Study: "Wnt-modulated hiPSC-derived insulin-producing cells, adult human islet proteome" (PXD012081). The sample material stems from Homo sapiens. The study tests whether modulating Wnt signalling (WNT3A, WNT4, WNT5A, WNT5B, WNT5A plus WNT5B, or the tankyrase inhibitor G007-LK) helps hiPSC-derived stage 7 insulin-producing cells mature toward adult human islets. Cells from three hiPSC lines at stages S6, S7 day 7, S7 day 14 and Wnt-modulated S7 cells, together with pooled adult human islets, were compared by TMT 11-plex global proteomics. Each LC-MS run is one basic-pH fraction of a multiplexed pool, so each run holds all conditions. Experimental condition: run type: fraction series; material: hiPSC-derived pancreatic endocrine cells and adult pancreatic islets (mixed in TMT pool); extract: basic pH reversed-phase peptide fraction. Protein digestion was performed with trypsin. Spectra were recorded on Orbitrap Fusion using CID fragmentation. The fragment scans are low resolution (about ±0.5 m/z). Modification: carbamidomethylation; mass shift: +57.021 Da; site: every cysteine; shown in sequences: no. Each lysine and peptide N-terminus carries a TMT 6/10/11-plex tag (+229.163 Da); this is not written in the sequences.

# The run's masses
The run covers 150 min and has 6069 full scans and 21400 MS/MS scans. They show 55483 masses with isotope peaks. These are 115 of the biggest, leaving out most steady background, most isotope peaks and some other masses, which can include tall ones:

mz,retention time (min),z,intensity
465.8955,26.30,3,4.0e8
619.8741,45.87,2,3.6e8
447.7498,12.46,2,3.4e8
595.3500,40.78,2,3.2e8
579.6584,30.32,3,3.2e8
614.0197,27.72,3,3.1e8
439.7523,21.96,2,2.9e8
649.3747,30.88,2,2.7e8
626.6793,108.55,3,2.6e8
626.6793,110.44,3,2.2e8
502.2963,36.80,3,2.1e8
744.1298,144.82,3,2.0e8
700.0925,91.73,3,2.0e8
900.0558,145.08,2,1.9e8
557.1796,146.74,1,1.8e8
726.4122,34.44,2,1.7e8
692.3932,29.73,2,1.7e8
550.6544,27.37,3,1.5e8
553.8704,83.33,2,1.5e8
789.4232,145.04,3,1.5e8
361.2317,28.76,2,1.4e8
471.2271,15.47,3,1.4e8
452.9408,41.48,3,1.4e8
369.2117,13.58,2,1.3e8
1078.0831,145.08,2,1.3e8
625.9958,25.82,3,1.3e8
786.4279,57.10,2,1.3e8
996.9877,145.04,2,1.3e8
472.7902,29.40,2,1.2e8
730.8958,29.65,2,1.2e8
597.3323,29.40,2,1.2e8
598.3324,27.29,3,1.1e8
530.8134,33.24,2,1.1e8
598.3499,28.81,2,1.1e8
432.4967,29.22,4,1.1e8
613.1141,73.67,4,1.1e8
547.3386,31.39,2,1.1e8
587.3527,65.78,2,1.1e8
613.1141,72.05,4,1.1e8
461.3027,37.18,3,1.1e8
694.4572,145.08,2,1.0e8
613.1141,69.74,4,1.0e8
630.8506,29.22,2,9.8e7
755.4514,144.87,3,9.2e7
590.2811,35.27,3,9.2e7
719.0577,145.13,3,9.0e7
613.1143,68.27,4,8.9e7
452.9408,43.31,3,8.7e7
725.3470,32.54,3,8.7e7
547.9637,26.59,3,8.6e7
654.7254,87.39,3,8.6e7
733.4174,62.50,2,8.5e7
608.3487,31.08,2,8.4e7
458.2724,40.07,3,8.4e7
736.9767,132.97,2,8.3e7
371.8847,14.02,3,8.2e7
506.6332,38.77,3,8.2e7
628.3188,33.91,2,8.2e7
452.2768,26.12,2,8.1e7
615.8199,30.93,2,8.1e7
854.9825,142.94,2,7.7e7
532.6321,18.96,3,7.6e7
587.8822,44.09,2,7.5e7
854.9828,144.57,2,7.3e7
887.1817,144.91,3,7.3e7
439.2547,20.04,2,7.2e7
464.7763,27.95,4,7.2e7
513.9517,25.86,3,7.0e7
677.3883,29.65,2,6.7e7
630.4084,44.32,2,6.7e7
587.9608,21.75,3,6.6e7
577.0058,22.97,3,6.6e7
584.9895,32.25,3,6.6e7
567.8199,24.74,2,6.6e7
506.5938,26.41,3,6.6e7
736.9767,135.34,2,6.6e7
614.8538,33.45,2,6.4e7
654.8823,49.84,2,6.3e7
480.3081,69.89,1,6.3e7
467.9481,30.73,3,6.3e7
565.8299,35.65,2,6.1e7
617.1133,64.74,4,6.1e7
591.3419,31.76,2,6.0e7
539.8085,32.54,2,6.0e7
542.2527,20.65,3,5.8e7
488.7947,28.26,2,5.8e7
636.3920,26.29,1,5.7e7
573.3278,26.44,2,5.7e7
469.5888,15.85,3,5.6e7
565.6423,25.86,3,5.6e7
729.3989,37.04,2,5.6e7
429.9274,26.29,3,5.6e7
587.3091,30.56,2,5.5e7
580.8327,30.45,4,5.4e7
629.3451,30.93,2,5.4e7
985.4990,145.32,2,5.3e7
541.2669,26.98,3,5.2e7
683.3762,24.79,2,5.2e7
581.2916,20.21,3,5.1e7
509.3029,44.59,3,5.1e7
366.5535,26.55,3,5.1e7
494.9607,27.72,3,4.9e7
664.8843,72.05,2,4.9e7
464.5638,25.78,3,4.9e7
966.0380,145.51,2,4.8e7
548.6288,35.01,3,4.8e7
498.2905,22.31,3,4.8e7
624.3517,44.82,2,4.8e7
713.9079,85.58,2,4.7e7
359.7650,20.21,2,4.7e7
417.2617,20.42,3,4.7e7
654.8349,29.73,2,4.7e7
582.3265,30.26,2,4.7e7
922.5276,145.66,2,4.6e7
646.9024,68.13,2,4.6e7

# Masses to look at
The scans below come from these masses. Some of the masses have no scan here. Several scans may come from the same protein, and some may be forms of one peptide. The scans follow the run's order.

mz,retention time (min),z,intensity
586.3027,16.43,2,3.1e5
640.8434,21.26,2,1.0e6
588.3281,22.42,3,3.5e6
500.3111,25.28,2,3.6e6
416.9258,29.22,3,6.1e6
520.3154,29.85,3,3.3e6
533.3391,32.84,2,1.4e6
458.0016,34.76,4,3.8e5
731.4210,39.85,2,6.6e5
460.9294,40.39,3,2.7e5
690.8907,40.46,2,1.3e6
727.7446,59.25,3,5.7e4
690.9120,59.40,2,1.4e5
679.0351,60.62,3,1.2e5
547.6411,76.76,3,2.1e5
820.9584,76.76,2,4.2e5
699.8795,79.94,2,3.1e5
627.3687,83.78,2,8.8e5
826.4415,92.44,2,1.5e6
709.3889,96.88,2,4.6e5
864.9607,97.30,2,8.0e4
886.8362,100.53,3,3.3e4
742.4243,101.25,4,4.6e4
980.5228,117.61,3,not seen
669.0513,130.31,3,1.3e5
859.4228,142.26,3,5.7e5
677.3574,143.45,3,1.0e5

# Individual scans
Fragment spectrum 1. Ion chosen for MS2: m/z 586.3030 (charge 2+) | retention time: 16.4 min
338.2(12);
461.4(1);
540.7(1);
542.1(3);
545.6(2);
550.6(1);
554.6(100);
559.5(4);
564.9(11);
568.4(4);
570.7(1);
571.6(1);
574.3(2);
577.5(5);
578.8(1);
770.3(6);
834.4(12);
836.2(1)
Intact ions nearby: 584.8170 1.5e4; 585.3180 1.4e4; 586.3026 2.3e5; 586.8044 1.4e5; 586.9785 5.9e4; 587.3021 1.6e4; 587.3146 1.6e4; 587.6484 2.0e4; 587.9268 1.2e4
Possible identities:
1. AM[+15.9949]TVGEYR, probability 0.60
Source protein: Lysine-specific demethylase 4B (KDM4B, O94953) (or a close relative), if the peptide is right
Explained peaks: 338.2 is y2+; 577.5 is prec-H2O++; 834.4 is b6+

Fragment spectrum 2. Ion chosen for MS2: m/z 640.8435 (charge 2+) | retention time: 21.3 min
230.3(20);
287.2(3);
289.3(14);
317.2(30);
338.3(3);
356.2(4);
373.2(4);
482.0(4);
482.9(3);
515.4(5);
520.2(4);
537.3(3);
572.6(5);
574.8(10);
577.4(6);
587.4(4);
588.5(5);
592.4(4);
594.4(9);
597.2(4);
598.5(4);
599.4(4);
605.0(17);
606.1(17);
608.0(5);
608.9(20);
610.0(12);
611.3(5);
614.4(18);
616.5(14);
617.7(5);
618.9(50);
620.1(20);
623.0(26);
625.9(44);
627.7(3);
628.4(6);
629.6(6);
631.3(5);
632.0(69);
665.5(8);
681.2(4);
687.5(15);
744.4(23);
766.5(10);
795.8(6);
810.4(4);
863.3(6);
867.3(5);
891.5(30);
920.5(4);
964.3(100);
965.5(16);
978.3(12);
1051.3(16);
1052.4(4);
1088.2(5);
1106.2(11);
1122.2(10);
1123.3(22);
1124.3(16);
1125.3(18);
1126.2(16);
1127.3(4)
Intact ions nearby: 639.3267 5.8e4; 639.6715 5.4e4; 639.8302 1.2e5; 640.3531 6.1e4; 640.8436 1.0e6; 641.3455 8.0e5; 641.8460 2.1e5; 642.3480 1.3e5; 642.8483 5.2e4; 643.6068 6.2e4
Possible identities:
1. SPTTAGFSQR, probability 0.99
Source protein: C-Jun-amino-terminal kinase-interacting protein 3 (MAPK8IP3, Q9UPT6)
Explained peaks: 289.3 is a1+; 317.2 is b1+; 373.2 is y3-NH3+; 515.4 is b3+; 537.3 is y4+; 577.4 is y5-NH3+; 588.5 is a4+; 594.4 is y5+; 616.5 is b4+; 632.0 is prec-H2O++; 665.5 is y6+; 687.5 is b5+; 744.4 is b6+; 766.5 is y7+; 891.5 is b7+; 964.3 is y9+; 978.3 is b8+

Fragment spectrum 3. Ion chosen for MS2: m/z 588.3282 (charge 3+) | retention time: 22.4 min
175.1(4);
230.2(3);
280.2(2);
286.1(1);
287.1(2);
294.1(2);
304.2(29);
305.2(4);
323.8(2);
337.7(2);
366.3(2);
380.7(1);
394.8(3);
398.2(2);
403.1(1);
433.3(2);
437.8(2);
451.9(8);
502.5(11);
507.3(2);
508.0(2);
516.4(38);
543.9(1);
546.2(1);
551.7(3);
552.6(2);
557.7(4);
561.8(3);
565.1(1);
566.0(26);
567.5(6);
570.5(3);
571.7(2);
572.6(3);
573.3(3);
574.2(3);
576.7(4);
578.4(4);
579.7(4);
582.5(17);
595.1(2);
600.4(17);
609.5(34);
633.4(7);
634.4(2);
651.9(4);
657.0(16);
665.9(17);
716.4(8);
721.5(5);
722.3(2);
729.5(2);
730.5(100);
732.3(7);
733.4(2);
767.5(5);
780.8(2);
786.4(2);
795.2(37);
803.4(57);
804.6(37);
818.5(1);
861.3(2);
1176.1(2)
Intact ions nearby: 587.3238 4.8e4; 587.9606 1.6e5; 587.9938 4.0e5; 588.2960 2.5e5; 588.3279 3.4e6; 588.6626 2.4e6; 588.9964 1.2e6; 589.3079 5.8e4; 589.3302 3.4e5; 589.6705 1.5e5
Possible identities:
1. KSGGNEVSIEER, probability 0.99
Source protein: WD repeat-containing protein 43 (WDR43, Q15061)
Explained peaks: 175.1 is y1+; 287.1 is y2-NH3+; 304.2 is y2+; 337.7 is b2++; 366.3 is b3++; 394.8 is b4++; 451.9 is b5++; 516.4 is b6++; 566.0 is b7++; 582.5 is prec-H2O+++; 600.4 is b8-H2O++; 609.5 is b8++; 633.4 is y5+; 634.4 is y5+ iso1; 657.0 is b9-H2O++; 665.9 is b9++; 721.5 is b10-H2O++; 730.5 is b10++; 732.3 is y6+; 733.4 is y6+ iso1; 795.2 is b11++

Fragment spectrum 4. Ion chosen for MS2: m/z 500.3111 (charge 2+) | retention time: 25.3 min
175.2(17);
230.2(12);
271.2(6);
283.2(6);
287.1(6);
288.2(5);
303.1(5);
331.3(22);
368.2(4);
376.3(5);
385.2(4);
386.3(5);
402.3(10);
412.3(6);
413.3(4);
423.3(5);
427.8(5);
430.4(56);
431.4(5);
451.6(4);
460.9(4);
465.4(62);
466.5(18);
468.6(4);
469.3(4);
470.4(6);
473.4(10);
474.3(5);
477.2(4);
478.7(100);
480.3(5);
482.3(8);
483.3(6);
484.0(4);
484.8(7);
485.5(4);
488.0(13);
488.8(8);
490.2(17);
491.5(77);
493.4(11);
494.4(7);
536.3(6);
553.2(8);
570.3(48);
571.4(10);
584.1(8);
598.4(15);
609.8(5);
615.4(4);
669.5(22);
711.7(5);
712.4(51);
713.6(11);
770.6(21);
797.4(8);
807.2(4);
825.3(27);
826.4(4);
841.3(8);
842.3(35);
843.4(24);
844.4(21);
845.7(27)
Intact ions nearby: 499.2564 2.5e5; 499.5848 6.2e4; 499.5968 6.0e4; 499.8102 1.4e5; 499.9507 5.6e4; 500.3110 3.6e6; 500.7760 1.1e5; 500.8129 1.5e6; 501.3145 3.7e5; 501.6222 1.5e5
Possible identities:
1. TVPANIR, probability 0.99
Source protein: Glycine dehydrogenase (decarboxylating), mitochondrial (GLDC, P23378)
Explained peaks: 175.2 is y1+; 271.2 is y2-NH3+; 303.1 is a1+; 331.3 is b1+; 385.2 is y3-NH3+; 402.3 is y3+ or a2+; 412.3 is b2-H2O+; 430.4 is b2+; 431.4 is b2+ iso1; 473.4 is y4+; 491.5 is prec-H2O++; 570.3 is y5+; 571.4 is y5+ iso1; 598.4 is b4+; 669.5 is y6+; 712.4 is b5+; 825.3 is b6+; 826.4 is b6+ iso1

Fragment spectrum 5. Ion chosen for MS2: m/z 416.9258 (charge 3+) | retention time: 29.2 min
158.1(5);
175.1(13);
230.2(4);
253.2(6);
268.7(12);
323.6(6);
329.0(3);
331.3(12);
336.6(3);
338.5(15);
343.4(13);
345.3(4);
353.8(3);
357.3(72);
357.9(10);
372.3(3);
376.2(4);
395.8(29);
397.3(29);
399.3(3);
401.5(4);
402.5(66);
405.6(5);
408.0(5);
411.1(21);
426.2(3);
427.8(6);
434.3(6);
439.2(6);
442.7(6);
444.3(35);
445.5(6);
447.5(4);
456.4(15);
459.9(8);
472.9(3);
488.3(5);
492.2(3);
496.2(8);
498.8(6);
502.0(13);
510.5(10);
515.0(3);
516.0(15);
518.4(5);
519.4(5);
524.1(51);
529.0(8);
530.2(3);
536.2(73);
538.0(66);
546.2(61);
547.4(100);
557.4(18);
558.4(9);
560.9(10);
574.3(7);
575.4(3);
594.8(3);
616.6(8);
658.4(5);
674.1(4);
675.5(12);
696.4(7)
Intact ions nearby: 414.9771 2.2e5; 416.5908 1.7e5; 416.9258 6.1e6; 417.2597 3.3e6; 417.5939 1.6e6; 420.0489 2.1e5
Possible identities:
1. TLIRPTYR, probability 0.99
Source protein: Isoform 2 of Collagen alpha-1(XXVI) chain (COL26A1, Q96A83-2) (or a close relative)
Explained peaks: 158.1 is y1-NH3+; 175.1 is y1+; 268.7 is y4++; 331.3 is b1+; 357.3 is b4++; 411.1 is prec-H2O+++; 439.2 is y3+; 444.3 is b2+; 445.5 is b2+ iso1; 456.4 is b6++; 459.9 is y7++; 529.0 is b7-H2O++; 536.2 is y4+; 538.0 is b7++; 557.4 is b3+; 558.4 is b3+ iso1

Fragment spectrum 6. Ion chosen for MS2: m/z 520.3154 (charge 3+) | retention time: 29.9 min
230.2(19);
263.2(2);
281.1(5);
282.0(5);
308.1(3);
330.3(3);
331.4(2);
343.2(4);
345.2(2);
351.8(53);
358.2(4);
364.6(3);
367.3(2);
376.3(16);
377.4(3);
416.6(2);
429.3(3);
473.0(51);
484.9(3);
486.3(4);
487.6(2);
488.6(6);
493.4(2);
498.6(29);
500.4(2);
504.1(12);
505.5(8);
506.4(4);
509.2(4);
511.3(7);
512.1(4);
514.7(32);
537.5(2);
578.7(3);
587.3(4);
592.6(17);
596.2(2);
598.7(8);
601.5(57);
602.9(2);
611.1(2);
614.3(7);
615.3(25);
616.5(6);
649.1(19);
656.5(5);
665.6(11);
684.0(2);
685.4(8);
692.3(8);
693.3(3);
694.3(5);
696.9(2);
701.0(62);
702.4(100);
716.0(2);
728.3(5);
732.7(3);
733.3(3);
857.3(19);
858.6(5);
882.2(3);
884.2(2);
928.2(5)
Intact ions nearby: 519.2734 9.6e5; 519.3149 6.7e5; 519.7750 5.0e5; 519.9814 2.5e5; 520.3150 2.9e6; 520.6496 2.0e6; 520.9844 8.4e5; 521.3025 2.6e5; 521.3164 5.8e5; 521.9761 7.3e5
Possible identities:
1. QQELEAVRK, probability 0.99
Source protein: Switch-associated protein 70 (SWAP70, Q9UH65)
Explained peaks: 351.8 is y4++; 364.6 is b4++; 376.3 is y1+; 377.4 is y1+ iso1; 473.0 is y6++; 486.3 is b2+; 505.5 is b7-H2O++; 587.3 is a3+; 592.6 is b8++ or y8-H2O++; 601.5 is y8++; 614.3 is y3-NH3+; 615.3 is b3+; 685.4 is y4-NH3+; 702.4 is y4+; 728.3 is b4+; 857.3 is b5+

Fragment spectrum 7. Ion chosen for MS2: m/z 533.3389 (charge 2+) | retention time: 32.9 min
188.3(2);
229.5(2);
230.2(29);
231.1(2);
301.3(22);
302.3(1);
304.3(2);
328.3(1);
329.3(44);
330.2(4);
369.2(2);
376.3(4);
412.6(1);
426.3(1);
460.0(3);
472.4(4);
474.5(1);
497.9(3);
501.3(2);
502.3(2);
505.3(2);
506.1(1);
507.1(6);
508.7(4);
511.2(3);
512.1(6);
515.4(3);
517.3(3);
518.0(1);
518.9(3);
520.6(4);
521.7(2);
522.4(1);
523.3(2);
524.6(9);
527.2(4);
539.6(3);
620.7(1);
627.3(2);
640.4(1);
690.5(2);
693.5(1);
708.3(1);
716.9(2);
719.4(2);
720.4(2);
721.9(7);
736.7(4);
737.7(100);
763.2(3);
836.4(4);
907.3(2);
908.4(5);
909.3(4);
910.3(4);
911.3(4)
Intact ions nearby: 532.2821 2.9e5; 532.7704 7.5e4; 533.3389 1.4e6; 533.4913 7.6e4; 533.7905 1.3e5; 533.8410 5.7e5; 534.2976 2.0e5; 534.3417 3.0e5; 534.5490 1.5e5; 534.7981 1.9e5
Possible identities: not identified

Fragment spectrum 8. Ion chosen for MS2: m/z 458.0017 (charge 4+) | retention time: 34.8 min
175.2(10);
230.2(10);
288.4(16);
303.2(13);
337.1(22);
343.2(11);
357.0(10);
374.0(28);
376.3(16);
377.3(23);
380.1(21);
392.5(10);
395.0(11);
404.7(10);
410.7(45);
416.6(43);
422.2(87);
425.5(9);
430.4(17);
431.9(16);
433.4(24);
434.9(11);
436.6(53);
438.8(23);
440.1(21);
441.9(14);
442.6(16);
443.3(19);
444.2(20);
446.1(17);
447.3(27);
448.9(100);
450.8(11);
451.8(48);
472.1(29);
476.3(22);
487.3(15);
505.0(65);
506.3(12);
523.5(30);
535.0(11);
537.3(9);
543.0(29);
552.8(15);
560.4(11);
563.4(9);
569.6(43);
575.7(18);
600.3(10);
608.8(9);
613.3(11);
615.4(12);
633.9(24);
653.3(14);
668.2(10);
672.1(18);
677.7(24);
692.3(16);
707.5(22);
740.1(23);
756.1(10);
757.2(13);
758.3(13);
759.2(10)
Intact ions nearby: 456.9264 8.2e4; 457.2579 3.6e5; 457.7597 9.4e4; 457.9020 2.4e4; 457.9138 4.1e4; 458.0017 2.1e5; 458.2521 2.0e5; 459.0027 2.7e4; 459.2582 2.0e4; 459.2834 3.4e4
Possible identities:
1. FVSEEHRDLALQR, probability 0.99
Source protein: Epithelial splicing regulatory protein 1 (ESRP1, Q6NXG1)
Explained peaks: 175.2 is y1+; 303.2 is y2+; 377.3 is b1+; 410.7 is b8+++; 436.6 is y7++; 476.3 is b2+; 487.3 is y4+; 505.0 is y8++; 563.4 is b3+; 569.6 is y9++; 600.3 is y5+; 615.4 is b8++; 633.9 is y10++; 672.1 is b9++; 692.3 is b4+; 707.5 is b10++

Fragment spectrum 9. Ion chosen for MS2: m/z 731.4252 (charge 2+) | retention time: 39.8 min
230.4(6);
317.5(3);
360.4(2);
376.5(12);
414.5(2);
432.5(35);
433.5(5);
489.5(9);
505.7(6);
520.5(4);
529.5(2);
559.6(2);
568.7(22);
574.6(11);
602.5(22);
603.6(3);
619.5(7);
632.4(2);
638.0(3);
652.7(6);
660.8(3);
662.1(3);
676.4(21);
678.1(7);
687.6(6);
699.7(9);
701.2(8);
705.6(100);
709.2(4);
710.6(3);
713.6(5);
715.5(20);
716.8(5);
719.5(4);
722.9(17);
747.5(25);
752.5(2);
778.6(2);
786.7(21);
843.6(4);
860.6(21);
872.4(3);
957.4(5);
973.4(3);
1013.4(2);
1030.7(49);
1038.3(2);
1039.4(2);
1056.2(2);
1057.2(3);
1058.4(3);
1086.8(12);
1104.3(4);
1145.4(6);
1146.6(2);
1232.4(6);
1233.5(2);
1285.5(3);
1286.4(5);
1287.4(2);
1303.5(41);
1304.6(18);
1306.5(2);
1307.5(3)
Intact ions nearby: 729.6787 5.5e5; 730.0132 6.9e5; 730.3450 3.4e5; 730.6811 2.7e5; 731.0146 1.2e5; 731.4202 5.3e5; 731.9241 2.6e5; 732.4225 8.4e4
Possible identities:
1. SDGLLAGNEK, probability 0.90
Source protein: Keratin, type I cytoskeletal 19 (KRT19, P08727) (or a close relative)
Explained peaks: 317.5 is b1+; 376.5 is y1+; 414.5 is b2-H2O+; 432.5 is b2+; 433.5 is b2+ iso1; 489.5 is b3+; 574.6 is a4+; 602.5 is b4+; 603.6 is b4+ iso1; 619.5 is y3+; 676.4 is y4+; 687.6 is a5+; 715.5 is b5+; 722.9 is prec-H2O++; 747.5 is y5+; 786.7 is b6+; 860.6 is y6+; 1030.7 is y8+; 1086.8 is b9+

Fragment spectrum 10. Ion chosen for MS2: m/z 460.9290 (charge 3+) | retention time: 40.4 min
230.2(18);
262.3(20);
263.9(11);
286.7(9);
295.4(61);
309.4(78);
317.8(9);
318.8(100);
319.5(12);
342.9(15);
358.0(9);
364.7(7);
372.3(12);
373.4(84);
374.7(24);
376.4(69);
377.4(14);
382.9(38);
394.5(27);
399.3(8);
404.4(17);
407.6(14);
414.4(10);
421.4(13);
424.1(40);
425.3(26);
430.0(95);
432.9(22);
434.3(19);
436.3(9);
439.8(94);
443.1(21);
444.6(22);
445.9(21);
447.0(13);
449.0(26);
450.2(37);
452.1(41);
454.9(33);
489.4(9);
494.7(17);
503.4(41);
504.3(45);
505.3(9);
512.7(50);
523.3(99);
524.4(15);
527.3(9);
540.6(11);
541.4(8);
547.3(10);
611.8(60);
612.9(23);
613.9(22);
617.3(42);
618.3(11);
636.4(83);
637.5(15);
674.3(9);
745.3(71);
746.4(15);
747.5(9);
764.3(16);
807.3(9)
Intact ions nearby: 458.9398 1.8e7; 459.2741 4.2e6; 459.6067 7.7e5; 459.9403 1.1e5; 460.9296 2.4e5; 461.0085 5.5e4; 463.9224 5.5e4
Possible identities:
1. NCIQLM[+15.9949]K, probability 0.99
Source protein: Tripeptidyl-peptidase 2 (TPP2, P29144)
Explained peaks: 262.3 is y2++; 318.8 is y3++; 373.4 is b4++; 376.4 is y1+; 377.4 is y1+ iso1; 382.9 is y4++; 430.0 is b5++; 454.9 is prec-H2O+++; 503.4 is b6++; 504.3 is b2+; 523.3 is y2+; 524.4 is y2+ iso1; 617.3 is b3+; 618.3 is b3+ iso1; 636.4 is y3+; 637.5 is y3+ iso1

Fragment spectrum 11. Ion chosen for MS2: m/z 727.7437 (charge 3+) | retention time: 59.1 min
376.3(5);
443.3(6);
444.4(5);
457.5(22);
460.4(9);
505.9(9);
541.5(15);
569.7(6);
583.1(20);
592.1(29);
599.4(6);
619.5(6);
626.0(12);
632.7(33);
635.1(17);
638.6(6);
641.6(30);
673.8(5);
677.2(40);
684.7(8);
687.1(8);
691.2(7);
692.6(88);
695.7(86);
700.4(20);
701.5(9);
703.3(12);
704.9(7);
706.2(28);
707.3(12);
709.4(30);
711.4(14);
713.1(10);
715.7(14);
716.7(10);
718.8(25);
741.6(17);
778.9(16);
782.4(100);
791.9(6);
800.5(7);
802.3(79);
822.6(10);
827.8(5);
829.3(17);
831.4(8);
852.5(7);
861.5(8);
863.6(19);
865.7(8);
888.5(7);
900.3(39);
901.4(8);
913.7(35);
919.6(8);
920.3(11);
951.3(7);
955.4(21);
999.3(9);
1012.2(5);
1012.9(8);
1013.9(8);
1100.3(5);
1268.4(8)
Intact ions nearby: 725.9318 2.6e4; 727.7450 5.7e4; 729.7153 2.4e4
Possible identities:
1. REATLLPATVAETQQAPR, probability 0.99
Source protein: Protein Shroom3 (SHROOM3, Q8TF72)
Explained peaks: 457.5 is b6++; 505.9 is b7++; 541.5 is b8++; 583.1 is b9-H2O++; 592.1 is b9++; 599.4 is y5+; 635.1 is y12++; 641.6 is b10++; 677.2 is b11++; 700.4 is y6+; 701.5 is y6+ iso1; 741.6 is b12++; 782.4 is b5-H2O+; 791.9 is b13++; 800.5 is b5+; 829.3 is y7+; 900.3 is y8+; 901.4 is y8+ iso1; 913.7 is b6+; 920.3 is b15++; 955.4 is b16++; 999.3 is y9+; 1100.3 is y10+

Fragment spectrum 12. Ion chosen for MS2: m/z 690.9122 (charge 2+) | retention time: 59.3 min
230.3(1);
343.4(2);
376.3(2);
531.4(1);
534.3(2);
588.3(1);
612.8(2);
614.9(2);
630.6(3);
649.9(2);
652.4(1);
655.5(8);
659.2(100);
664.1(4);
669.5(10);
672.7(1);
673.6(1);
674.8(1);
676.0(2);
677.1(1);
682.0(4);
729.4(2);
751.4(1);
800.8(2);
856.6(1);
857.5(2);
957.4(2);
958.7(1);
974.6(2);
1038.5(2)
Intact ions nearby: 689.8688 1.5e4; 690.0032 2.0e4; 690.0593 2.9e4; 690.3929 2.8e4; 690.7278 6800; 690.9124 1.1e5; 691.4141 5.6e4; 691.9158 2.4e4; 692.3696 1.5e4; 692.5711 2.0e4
Possible identities:
1. LTSVVM[+15.9949]EK, probability 0.90
Source protein: Cell division cycle protein 16 homolog (CDC16, Q13042)
Explained peaks: 376.3 is y1+; 630.6 is b4+; 682.0 is prec-H2O++; 1038.5 is y7+

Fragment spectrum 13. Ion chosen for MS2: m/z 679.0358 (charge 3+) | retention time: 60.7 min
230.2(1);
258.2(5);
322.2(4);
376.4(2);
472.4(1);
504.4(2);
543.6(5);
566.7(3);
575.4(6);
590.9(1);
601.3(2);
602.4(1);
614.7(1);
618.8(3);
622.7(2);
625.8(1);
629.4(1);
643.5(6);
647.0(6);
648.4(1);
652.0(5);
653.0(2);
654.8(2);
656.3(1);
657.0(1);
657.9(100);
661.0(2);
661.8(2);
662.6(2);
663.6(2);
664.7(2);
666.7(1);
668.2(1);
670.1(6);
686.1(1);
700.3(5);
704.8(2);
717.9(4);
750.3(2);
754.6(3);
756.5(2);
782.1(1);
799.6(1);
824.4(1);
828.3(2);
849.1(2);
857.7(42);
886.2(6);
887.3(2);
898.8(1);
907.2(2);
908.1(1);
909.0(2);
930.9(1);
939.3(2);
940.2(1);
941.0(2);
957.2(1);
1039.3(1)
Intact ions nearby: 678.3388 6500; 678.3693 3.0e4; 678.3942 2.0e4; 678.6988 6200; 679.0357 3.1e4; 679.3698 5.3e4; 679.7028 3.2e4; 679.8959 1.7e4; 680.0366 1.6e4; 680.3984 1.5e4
Possible identities:
1. IEEGLDQINKDM[+15.9949]R, probability 0.90
Source protein: Synaptosomal-associated protein 23 (SNAP23, O00161)
Explained peaks: 322.2 is y2+; 575.4 is y7++; 601.3 is b3+; 602.4 is b3+ iso1; 717.9 is y10++; 857.7 is b11++

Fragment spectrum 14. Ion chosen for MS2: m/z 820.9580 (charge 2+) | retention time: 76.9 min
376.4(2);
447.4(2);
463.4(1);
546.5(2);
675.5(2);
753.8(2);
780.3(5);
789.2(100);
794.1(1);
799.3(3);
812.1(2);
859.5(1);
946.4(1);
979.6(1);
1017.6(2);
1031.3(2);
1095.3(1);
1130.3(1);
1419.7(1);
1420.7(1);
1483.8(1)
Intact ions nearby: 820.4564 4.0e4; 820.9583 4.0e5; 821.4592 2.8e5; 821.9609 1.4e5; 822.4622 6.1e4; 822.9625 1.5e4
Possible identities:
1. GM[+15.9949]FNSALEVAK, probability 0.90
Source protein: Ribosome biogenesis protein BMS1 homolog (BMS1, Q14692)
Explained peaks: 376.4 is y1+; 447.4 is y2+; 546.5 is y3+; 675.5 is y4+; 812.1 is prec-H2O++

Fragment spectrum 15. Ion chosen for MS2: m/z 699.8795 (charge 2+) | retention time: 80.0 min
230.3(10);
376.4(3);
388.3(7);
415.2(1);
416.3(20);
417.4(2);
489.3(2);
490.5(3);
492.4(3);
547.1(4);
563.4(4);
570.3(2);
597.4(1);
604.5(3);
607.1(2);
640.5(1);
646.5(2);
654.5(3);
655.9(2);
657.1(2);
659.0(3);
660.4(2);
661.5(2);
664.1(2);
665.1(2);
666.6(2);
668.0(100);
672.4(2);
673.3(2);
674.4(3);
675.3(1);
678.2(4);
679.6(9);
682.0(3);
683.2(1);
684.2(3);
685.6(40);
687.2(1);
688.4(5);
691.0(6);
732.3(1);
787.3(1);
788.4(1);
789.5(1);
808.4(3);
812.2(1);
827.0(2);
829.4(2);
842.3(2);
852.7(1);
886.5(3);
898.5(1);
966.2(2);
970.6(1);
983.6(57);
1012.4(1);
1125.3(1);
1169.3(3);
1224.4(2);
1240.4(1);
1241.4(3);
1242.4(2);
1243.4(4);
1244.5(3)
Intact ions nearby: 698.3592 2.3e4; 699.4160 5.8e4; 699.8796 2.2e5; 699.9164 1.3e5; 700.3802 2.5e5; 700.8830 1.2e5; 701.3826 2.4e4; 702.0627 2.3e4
Possible identities:
1. WPGPCANLVR, probability 0.99
Source protein: Isoform 2 of Collagen alpha-1(XXVI) chain (COL26A1, Q96A83-2)
Explained peaks: 388.3 is a1+; 416.3 is b1+; 417.4 is b1+ iso1; 492.4 is y9++; 691.0 is prec-H2O++; 829.4 is y7+; 886.5 is y8+; 983.6 is y9+

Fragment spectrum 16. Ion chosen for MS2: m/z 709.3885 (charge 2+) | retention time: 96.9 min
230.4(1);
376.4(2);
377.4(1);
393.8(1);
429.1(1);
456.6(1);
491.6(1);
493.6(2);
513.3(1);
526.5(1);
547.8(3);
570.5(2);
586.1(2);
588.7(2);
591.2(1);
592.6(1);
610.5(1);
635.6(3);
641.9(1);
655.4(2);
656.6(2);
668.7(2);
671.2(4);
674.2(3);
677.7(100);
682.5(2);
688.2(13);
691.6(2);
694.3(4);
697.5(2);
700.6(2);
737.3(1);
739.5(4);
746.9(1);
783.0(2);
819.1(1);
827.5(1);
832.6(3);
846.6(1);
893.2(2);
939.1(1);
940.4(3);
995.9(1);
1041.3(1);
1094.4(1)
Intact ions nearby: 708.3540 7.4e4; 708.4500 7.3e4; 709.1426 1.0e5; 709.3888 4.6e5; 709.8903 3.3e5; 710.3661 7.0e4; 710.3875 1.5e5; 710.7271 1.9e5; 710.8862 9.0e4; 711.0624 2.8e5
Possible identities:
1. M[+15.9949]TILQTYFR, probability 0.90
Source protein: V-type proton ATPase subunit G 1 (ATP6V1G1, O75348)
Explained peaks: 586.1 is y4+; 832.6 is b5+; 940.4 is y7+

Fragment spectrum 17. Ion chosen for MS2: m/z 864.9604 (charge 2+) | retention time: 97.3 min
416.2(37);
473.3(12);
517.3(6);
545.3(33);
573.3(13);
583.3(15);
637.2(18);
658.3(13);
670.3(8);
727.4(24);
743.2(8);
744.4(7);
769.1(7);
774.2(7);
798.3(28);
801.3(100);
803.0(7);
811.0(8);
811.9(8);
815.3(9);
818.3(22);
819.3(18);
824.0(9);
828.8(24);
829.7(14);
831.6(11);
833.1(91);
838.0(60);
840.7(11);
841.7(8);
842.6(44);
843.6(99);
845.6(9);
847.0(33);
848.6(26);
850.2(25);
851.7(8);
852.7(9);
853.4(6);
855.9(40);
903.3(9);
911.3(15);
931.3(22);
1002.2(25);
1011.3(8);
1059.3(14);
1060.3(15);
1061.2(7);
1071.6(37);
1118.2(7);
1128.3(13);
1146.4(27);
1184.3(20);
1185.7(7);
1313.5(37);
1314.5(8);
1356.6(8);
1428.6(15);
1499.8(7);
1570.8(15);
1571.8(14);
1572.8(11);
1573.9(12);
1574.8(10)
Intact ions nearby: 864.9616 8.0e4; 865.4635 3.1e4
Possible identities:
1. ADEICIAGSPLTPR, probability 0.99
Source protein: Retinoblastoma-like protein 2 (RBL2, Q08999)
Explained peaks: 416.2 is b2+; 517.3 is a3+; 545.3 is b3+; 583.3 is y5+; 658.3 is b4+; 670.3 is y6+; 727.4 is y7+; 798.3 is y8+; 818.3 is b5+; 855.9 is prec-H2O++; 903.3 is a6+; 911.3 is y9+; 931.3 is b6+; 1002.2 is b7+; 1059.3 is b8+; 1071.6 is y10+; 1128.3 is b9-H2O+; 1146.4 is b9+; 1184.3 is y11+; 1313.5 is y12+; 1314.5 is y12+ iso1; 1356.6 is b11+; 1428.6 is y13+

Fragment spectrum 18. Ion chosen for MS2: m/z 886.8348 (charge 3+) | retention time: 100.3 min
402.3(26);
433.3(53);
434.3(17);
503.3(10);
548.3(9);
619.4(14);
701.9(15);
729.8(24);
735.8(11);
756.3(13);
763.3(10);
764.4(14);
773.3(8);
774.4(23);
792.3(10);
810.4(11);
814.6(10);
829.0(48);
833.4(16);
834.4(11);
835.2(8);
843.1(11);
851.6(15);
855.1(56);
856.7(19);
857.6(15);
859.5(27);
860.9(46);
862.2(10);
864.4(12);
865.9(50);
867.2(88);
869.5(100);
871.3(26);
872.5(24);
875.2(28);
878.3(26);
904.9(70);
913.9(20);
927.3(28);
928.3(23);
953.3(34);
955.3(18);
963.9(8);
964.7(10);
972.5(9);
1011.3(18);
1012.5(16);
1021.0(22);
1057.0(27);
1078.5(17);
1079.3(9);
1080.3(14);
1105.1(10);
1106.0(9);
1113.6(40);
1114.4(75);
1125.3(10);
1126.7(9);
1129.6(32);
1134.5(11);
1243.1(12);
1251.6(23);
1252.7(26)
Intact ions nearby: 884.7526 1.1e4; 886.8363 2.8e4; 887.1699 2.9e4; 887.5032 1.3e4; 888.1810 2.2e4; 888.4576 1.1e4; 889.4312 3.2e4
Possible identities:
1. GDTPVLDKGQGEVATIAN[+0.9840]GK, probability 0.90
Source protein: C-Jun-amino-terminal kinase-interacting protein 3 (MAPK8IP3, Q9UPT6)
Explained peaks: 402.3 is b2+; 433.3 is y2+; 434.3 is y2+ iso1; 503.3 is b3+; 548.3 is y3+; 619.4 is y4+; 735.8 is b10++; 833.4 is y6+; 878.3 is b13++; 963.9 is b15++; 1113.6 is b18++; 1129.6 is y18++

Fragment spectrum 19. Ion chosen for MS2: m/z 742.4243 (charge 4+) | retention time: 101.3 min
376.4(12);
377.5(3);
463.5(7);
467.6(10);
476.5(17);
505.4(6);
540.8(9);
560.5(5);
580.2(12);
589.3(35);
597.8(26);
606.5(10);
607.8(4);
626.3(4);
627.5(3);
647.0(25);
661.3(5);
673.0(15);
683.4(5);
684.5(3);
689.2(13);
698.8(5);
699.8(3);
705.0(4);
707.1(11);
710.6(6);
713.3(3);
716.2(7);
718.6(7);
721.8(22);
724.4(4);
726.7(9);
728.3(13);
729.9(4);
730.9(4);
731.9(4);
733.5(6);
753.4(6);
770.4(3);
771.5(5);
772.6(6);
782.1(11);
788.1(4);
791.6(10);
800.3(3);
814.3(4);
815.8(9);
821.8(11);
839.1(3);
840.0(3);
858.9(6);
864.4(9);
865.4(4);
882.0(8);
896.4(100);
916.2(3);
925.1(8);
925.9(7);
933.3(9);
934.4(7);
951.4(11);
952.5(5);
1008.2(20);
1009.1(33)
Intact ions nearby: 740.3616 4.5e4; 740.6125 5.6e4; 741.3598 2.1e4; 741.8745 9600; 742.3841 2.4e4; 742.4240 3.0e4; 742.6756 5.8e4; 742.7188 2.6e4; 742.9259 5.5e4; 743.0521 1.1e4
Possible identities:
1. HM[+15.9949]NSVPQKPALIPQPTFTEK, probability 0.99
Source protein: Nuclear pore complex protein Nup107 (NUP107, P57740)
Explained peaks: 376.4 is y1+; 377.5 is y1+ iso1; 476.5 is y6++; 505.4 is y2+; 589.3 is y8++; 606.5 is y3+; 673.0 is b14+++; 821.8 is b18+++; 896.4 is b12++

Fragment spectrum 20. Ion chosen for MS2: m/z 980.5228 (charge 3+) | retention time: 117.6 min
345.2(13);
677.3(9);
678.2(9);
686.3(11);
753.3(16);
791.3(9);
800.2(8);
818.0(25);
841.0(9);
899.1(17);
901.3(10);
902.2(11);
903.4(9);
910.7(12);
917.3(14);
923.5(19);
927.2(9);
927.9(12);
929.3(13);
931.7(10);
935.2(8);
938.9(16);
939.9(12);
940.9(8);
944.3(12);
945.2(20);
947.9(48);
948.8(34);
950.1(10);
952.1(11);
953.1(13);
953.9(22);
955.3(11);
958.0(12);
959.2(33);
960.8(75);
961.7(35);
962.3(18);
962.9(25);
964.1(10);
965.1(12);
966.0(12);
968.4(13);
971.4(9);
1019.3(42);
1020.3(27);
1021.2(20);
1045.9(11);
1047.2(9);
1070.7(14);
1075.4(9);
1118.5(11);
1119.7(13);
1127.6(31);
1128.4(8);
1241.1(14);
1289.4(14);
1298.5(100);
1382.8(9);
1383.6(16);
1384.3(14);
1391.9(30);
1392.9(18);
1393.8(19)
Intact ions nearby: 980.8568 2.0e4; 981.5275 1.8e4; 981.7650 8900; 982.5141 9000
Possible identities:
1. LRYEIDTGEETKFVNPEDVAR, probability 0.99
Source protein: Heat shock 70 kDa protein 14 (HSPA14, Q0VDF9)
Explained peaks: 345.2 is y3+; 686.3 is y6+; 753.3 is y11++; 791.3 is b4+; 800.2 is y7+; 910.7 is y14++; 947.9 is b12++; 960.8 is y15++; 1070.7 is b14++; 1075.4 is y17++; 1127.6 is b15++; 1241.1 is b17++; 1298.5 is b18++; 1383.6 is b20++

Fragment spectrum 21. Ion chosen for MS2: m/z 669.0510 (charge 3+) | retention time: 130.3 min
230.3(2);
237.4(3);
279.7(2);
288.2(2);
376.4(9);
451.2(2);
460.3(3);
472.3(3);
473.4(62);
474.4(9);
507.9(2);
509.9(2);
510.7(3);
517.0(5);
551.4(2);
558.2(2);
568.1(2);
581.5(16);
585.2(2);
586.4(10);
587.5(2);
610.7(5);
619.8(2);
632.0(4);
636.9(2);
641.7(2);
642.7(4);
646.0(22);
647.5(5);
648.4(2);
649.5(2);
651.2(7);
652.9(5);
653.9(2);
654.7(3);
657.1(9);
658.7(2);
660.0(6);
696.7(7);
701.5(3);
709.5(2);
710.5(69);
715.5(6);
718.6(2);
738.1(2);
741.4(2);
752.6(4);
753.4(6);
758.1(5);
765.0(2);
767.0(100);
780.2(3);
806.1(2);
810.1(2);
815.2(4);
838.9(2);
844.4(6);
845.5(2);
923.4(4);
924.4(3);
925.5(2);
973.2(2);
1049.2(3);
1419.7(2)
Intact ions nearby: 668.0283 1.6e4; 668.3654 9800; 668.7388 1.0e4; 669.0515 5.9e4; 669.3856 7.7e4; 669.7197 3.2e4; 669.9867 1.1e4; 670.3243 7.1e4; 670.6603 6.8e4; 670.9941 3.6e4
Possible identities:
1. RGDIFTLEEELPK, probability 0.99
Source protein: Lysine-specific demethylase 4B (KDM4B, O94953)
Explained peaks: 279.7 is b3++; 376.4 is y1+; 460.3 is b6++; 473.4 is y2+; 474.4 is y2+ iso1; 517.0 is b7++; 558.2 is b3+; 581.5 is b8++; 586.4 is y3+; 587.5 is y3+ iso1; 636.9 is b9-H2O++; 646.0 is b9++; 701.5 is b10-H2O++; 710.5 is b10++; 715.5 is y4+; 767.0 is b11++; 844.4 is y5+; 845.5 is y5+ iso1; 1419.7 is b10+

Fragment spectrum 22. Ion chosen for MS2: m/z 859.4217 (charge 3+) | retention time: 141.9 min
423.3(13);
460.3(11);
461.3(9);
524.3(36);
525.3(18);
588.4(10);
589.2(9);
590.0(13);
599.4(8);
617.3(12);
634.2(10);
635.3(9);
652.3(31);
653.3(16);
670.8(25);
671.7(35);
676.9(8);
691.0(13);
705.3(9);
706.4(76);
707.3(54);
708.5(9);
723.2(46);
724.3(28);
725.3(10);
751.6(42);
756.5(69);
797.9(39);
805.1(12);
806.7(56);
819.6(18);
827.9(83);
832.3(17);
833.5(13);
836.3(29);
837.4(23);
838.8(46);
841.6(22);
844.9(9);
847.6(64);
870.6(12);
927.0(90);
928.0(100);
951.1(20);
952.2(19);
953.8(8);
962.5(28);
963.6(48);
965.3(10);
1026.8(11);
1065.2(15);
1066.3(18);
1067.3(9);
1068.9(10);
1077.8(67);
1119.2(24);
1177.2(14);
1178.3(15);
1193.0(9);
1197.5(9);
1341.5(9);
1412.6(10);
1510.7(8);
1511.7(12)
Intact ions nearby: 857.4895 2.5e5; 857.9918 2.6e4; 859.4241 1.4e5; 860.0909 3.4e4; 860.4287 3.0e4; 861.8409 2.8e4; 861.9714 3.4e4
Possible identities:
1. ASYGVEDPEYAVTQLAQTTM[+15.9949]R with an M+1 precursor, probability 0.55
2. ASYGVEDPEYAVTQLAQ[+0.9840]TTM[+15.9949]R, probability 0.30
A deamidated peptide is hard to tell from a heavier isotope of the unmodified one.
Source protein: Stomatin-like protein 2, mitochondrial (STOML2, Q9UJZ1), if the peptide is right
Explained peaks (best match): 524.3 is y4+; 634.2 is y5-H2O+; 652.3 is y5+; 653.3 is y5+ iso1; 670.8 is b10++; 705.3 is y6-H2O+; 706.4 is b11++; 723.2 is y6+; 724.3 is y6+ iso1; 806.7 is b13++; 836.3 is y7+ or b6+; 870.6 is y15++ or b14++; 927.0 is b15++; 962.5 is b16++; 1510.7 is b12+

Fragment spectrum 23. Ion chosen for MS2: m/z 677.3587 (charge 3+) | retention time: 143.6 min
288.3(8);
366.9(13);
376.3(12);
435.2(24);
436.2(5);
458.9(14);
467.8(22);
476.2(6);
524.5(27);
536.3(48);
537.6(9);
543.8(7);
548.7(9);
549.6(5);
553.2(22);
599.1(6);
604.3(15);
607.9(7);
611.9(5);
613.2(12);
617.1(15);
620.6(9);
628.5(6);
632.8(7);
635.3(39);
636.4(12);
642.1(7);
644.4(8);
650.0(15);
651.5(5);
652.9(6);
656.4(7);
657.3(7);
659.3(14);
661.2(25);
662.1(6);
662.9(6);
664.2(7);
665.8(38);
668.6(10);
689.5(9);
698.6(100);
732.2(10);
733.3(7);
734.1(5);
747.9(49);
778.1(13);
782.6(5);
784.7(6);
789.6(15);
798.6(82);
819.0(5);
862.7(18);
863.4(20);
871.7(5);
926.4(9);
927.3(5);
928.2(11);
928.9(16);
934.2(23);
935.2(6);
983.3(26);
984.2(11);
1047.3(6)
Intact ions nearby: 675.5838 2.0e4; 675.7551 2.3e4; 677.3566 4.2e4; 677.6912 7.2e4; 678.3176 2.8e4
Possible identities:
1. M[+15.9949]VQQSDLGQYVTFLR, probability 0.99
Source protein: Alpha-1,3/1,6-mannosyltransferase ALG2 (ALG2, Q9H553)
Explained peaks: 288.3 is y2+; 435.2 is y3+; 436.2 is y3+ iso1; 476.2 is b2+; 524.5 is b7++; 536.3 is y4+; 543.8 is b8-H2O++; 548.7 is y9++; 553.2 is b8++; 604.3 is b3+; 607.9 is b9-H2O++; 617.1 is b9++; 635.3 is y5+; 636.4 is y5+ iso1; 650.0 is y11++; 689.5 is b10-H2O++; 698.6 is b10++; 732.2 is b4+; 747.9 is b11++; 778.1 is y13++; 789.6 is b12-H2O++; 798.6 is b12++ or y6+; 926.4 is y7+; 927.3 is y7+ iso1; 928.9 is b14++; 934.2 is b6+; 935.2 is b6+ iso1

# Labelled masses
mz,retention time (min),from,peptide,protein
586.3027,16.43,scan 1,AM[+15.9949]TVGEYR (uncertain),"KDM4B (or a close relative), if the peptide is right"
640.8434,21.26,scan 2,SPTTAGFSQR,MAPK8IP3
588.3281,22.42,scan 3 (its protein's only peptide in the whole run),KSGGNEVSIEER,WDR43 (rests on one peptide)
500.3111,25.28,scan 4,TVPANIR,GLDC
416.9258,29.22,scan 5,TLIRPTYR,COL26A1 (or a close relative)
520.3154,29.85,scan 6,QQELEAVRK,SWAP70
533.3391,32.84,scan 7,unknown,-
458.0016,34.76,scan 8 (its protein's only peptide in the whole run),FVSEEHRDLALQR,ESRP1 (rests on one peptide)
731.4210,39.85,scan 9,SDGLLAGNEK,KRT19 (or a close relative)
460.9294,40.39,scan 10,NCIQLM[+15.9949]K,TPP2
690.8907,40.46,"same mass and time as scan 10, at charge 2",NCIQLM[+15.9949]K,TPP2
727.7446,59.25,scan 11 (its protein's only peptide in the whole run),REATLLPATVAETQQAPR,SHROOM3 (rests on one peptide)
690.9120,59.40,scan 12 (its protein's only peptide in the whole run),LTSVVM[+15.9949]EK,CDC16 (rests on one peptide)
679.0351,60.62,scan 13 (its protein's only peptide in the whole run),IEEGLDQINKDM[+15.9949]R,SNAP23 (rests on one peptide)
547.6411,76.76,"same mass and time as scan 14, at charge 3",GM[+15.9949]FNSALEVAK,BMS1
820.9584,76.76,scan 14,GM[+15.9949]FNSALEVAK,BMS1
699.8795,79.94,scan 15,WPGPCANLVR,COL26A1
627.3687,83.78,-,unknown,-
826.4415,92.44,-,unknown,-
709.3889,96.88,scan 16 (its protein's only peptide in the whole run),M[+15.9949]TILQTYFR,ATP6V1G1 (rests on one peptide)
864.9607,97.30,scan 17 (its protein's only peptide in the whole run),ADEICIAGSPLTPR,RBL2 (rests on one peptide)
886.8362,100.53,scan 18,GDTPVLDKGQGEVATIAN[+0.9840]GK,MAPK8IP3
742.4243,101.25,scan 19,HM[+15.9949]NSVPQKPALIPQPTFTEK,NUP107
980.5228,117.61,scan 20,LRYEIDTGEETKFVNPEDVAR,HSPA14
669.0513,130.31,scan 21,RGDIFTLEEELPK,KDM4B
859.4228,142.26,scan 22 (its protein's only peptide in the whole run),ASYGVEDPEYAVTQLAQTTM[+15.9949]R with an M+1 precursor (uncertain),"STOML2, if the peptide is right (rests on one peptide)"
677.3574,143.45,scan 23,M[+15.9949]VQQSDLGQYVTFLR,ALG2

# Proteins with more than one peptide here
- Scans 2 and 18: 2 peptides of C-Jun-amino-terminal kinase-interacting protein 3 (MAPK8IP3, Q9UPT6). These scans cover residues 602-611 and 866-885 of its 1336 residues.
- Scans 5 and 15: 2 peptides of Isoform 2 of Collagen alpha-1(XXVI) chain (COL26A1, Q96A83-2). These scans cover residues 85-102 of its 439 residues. 1 of the peptides could also come from a close relative.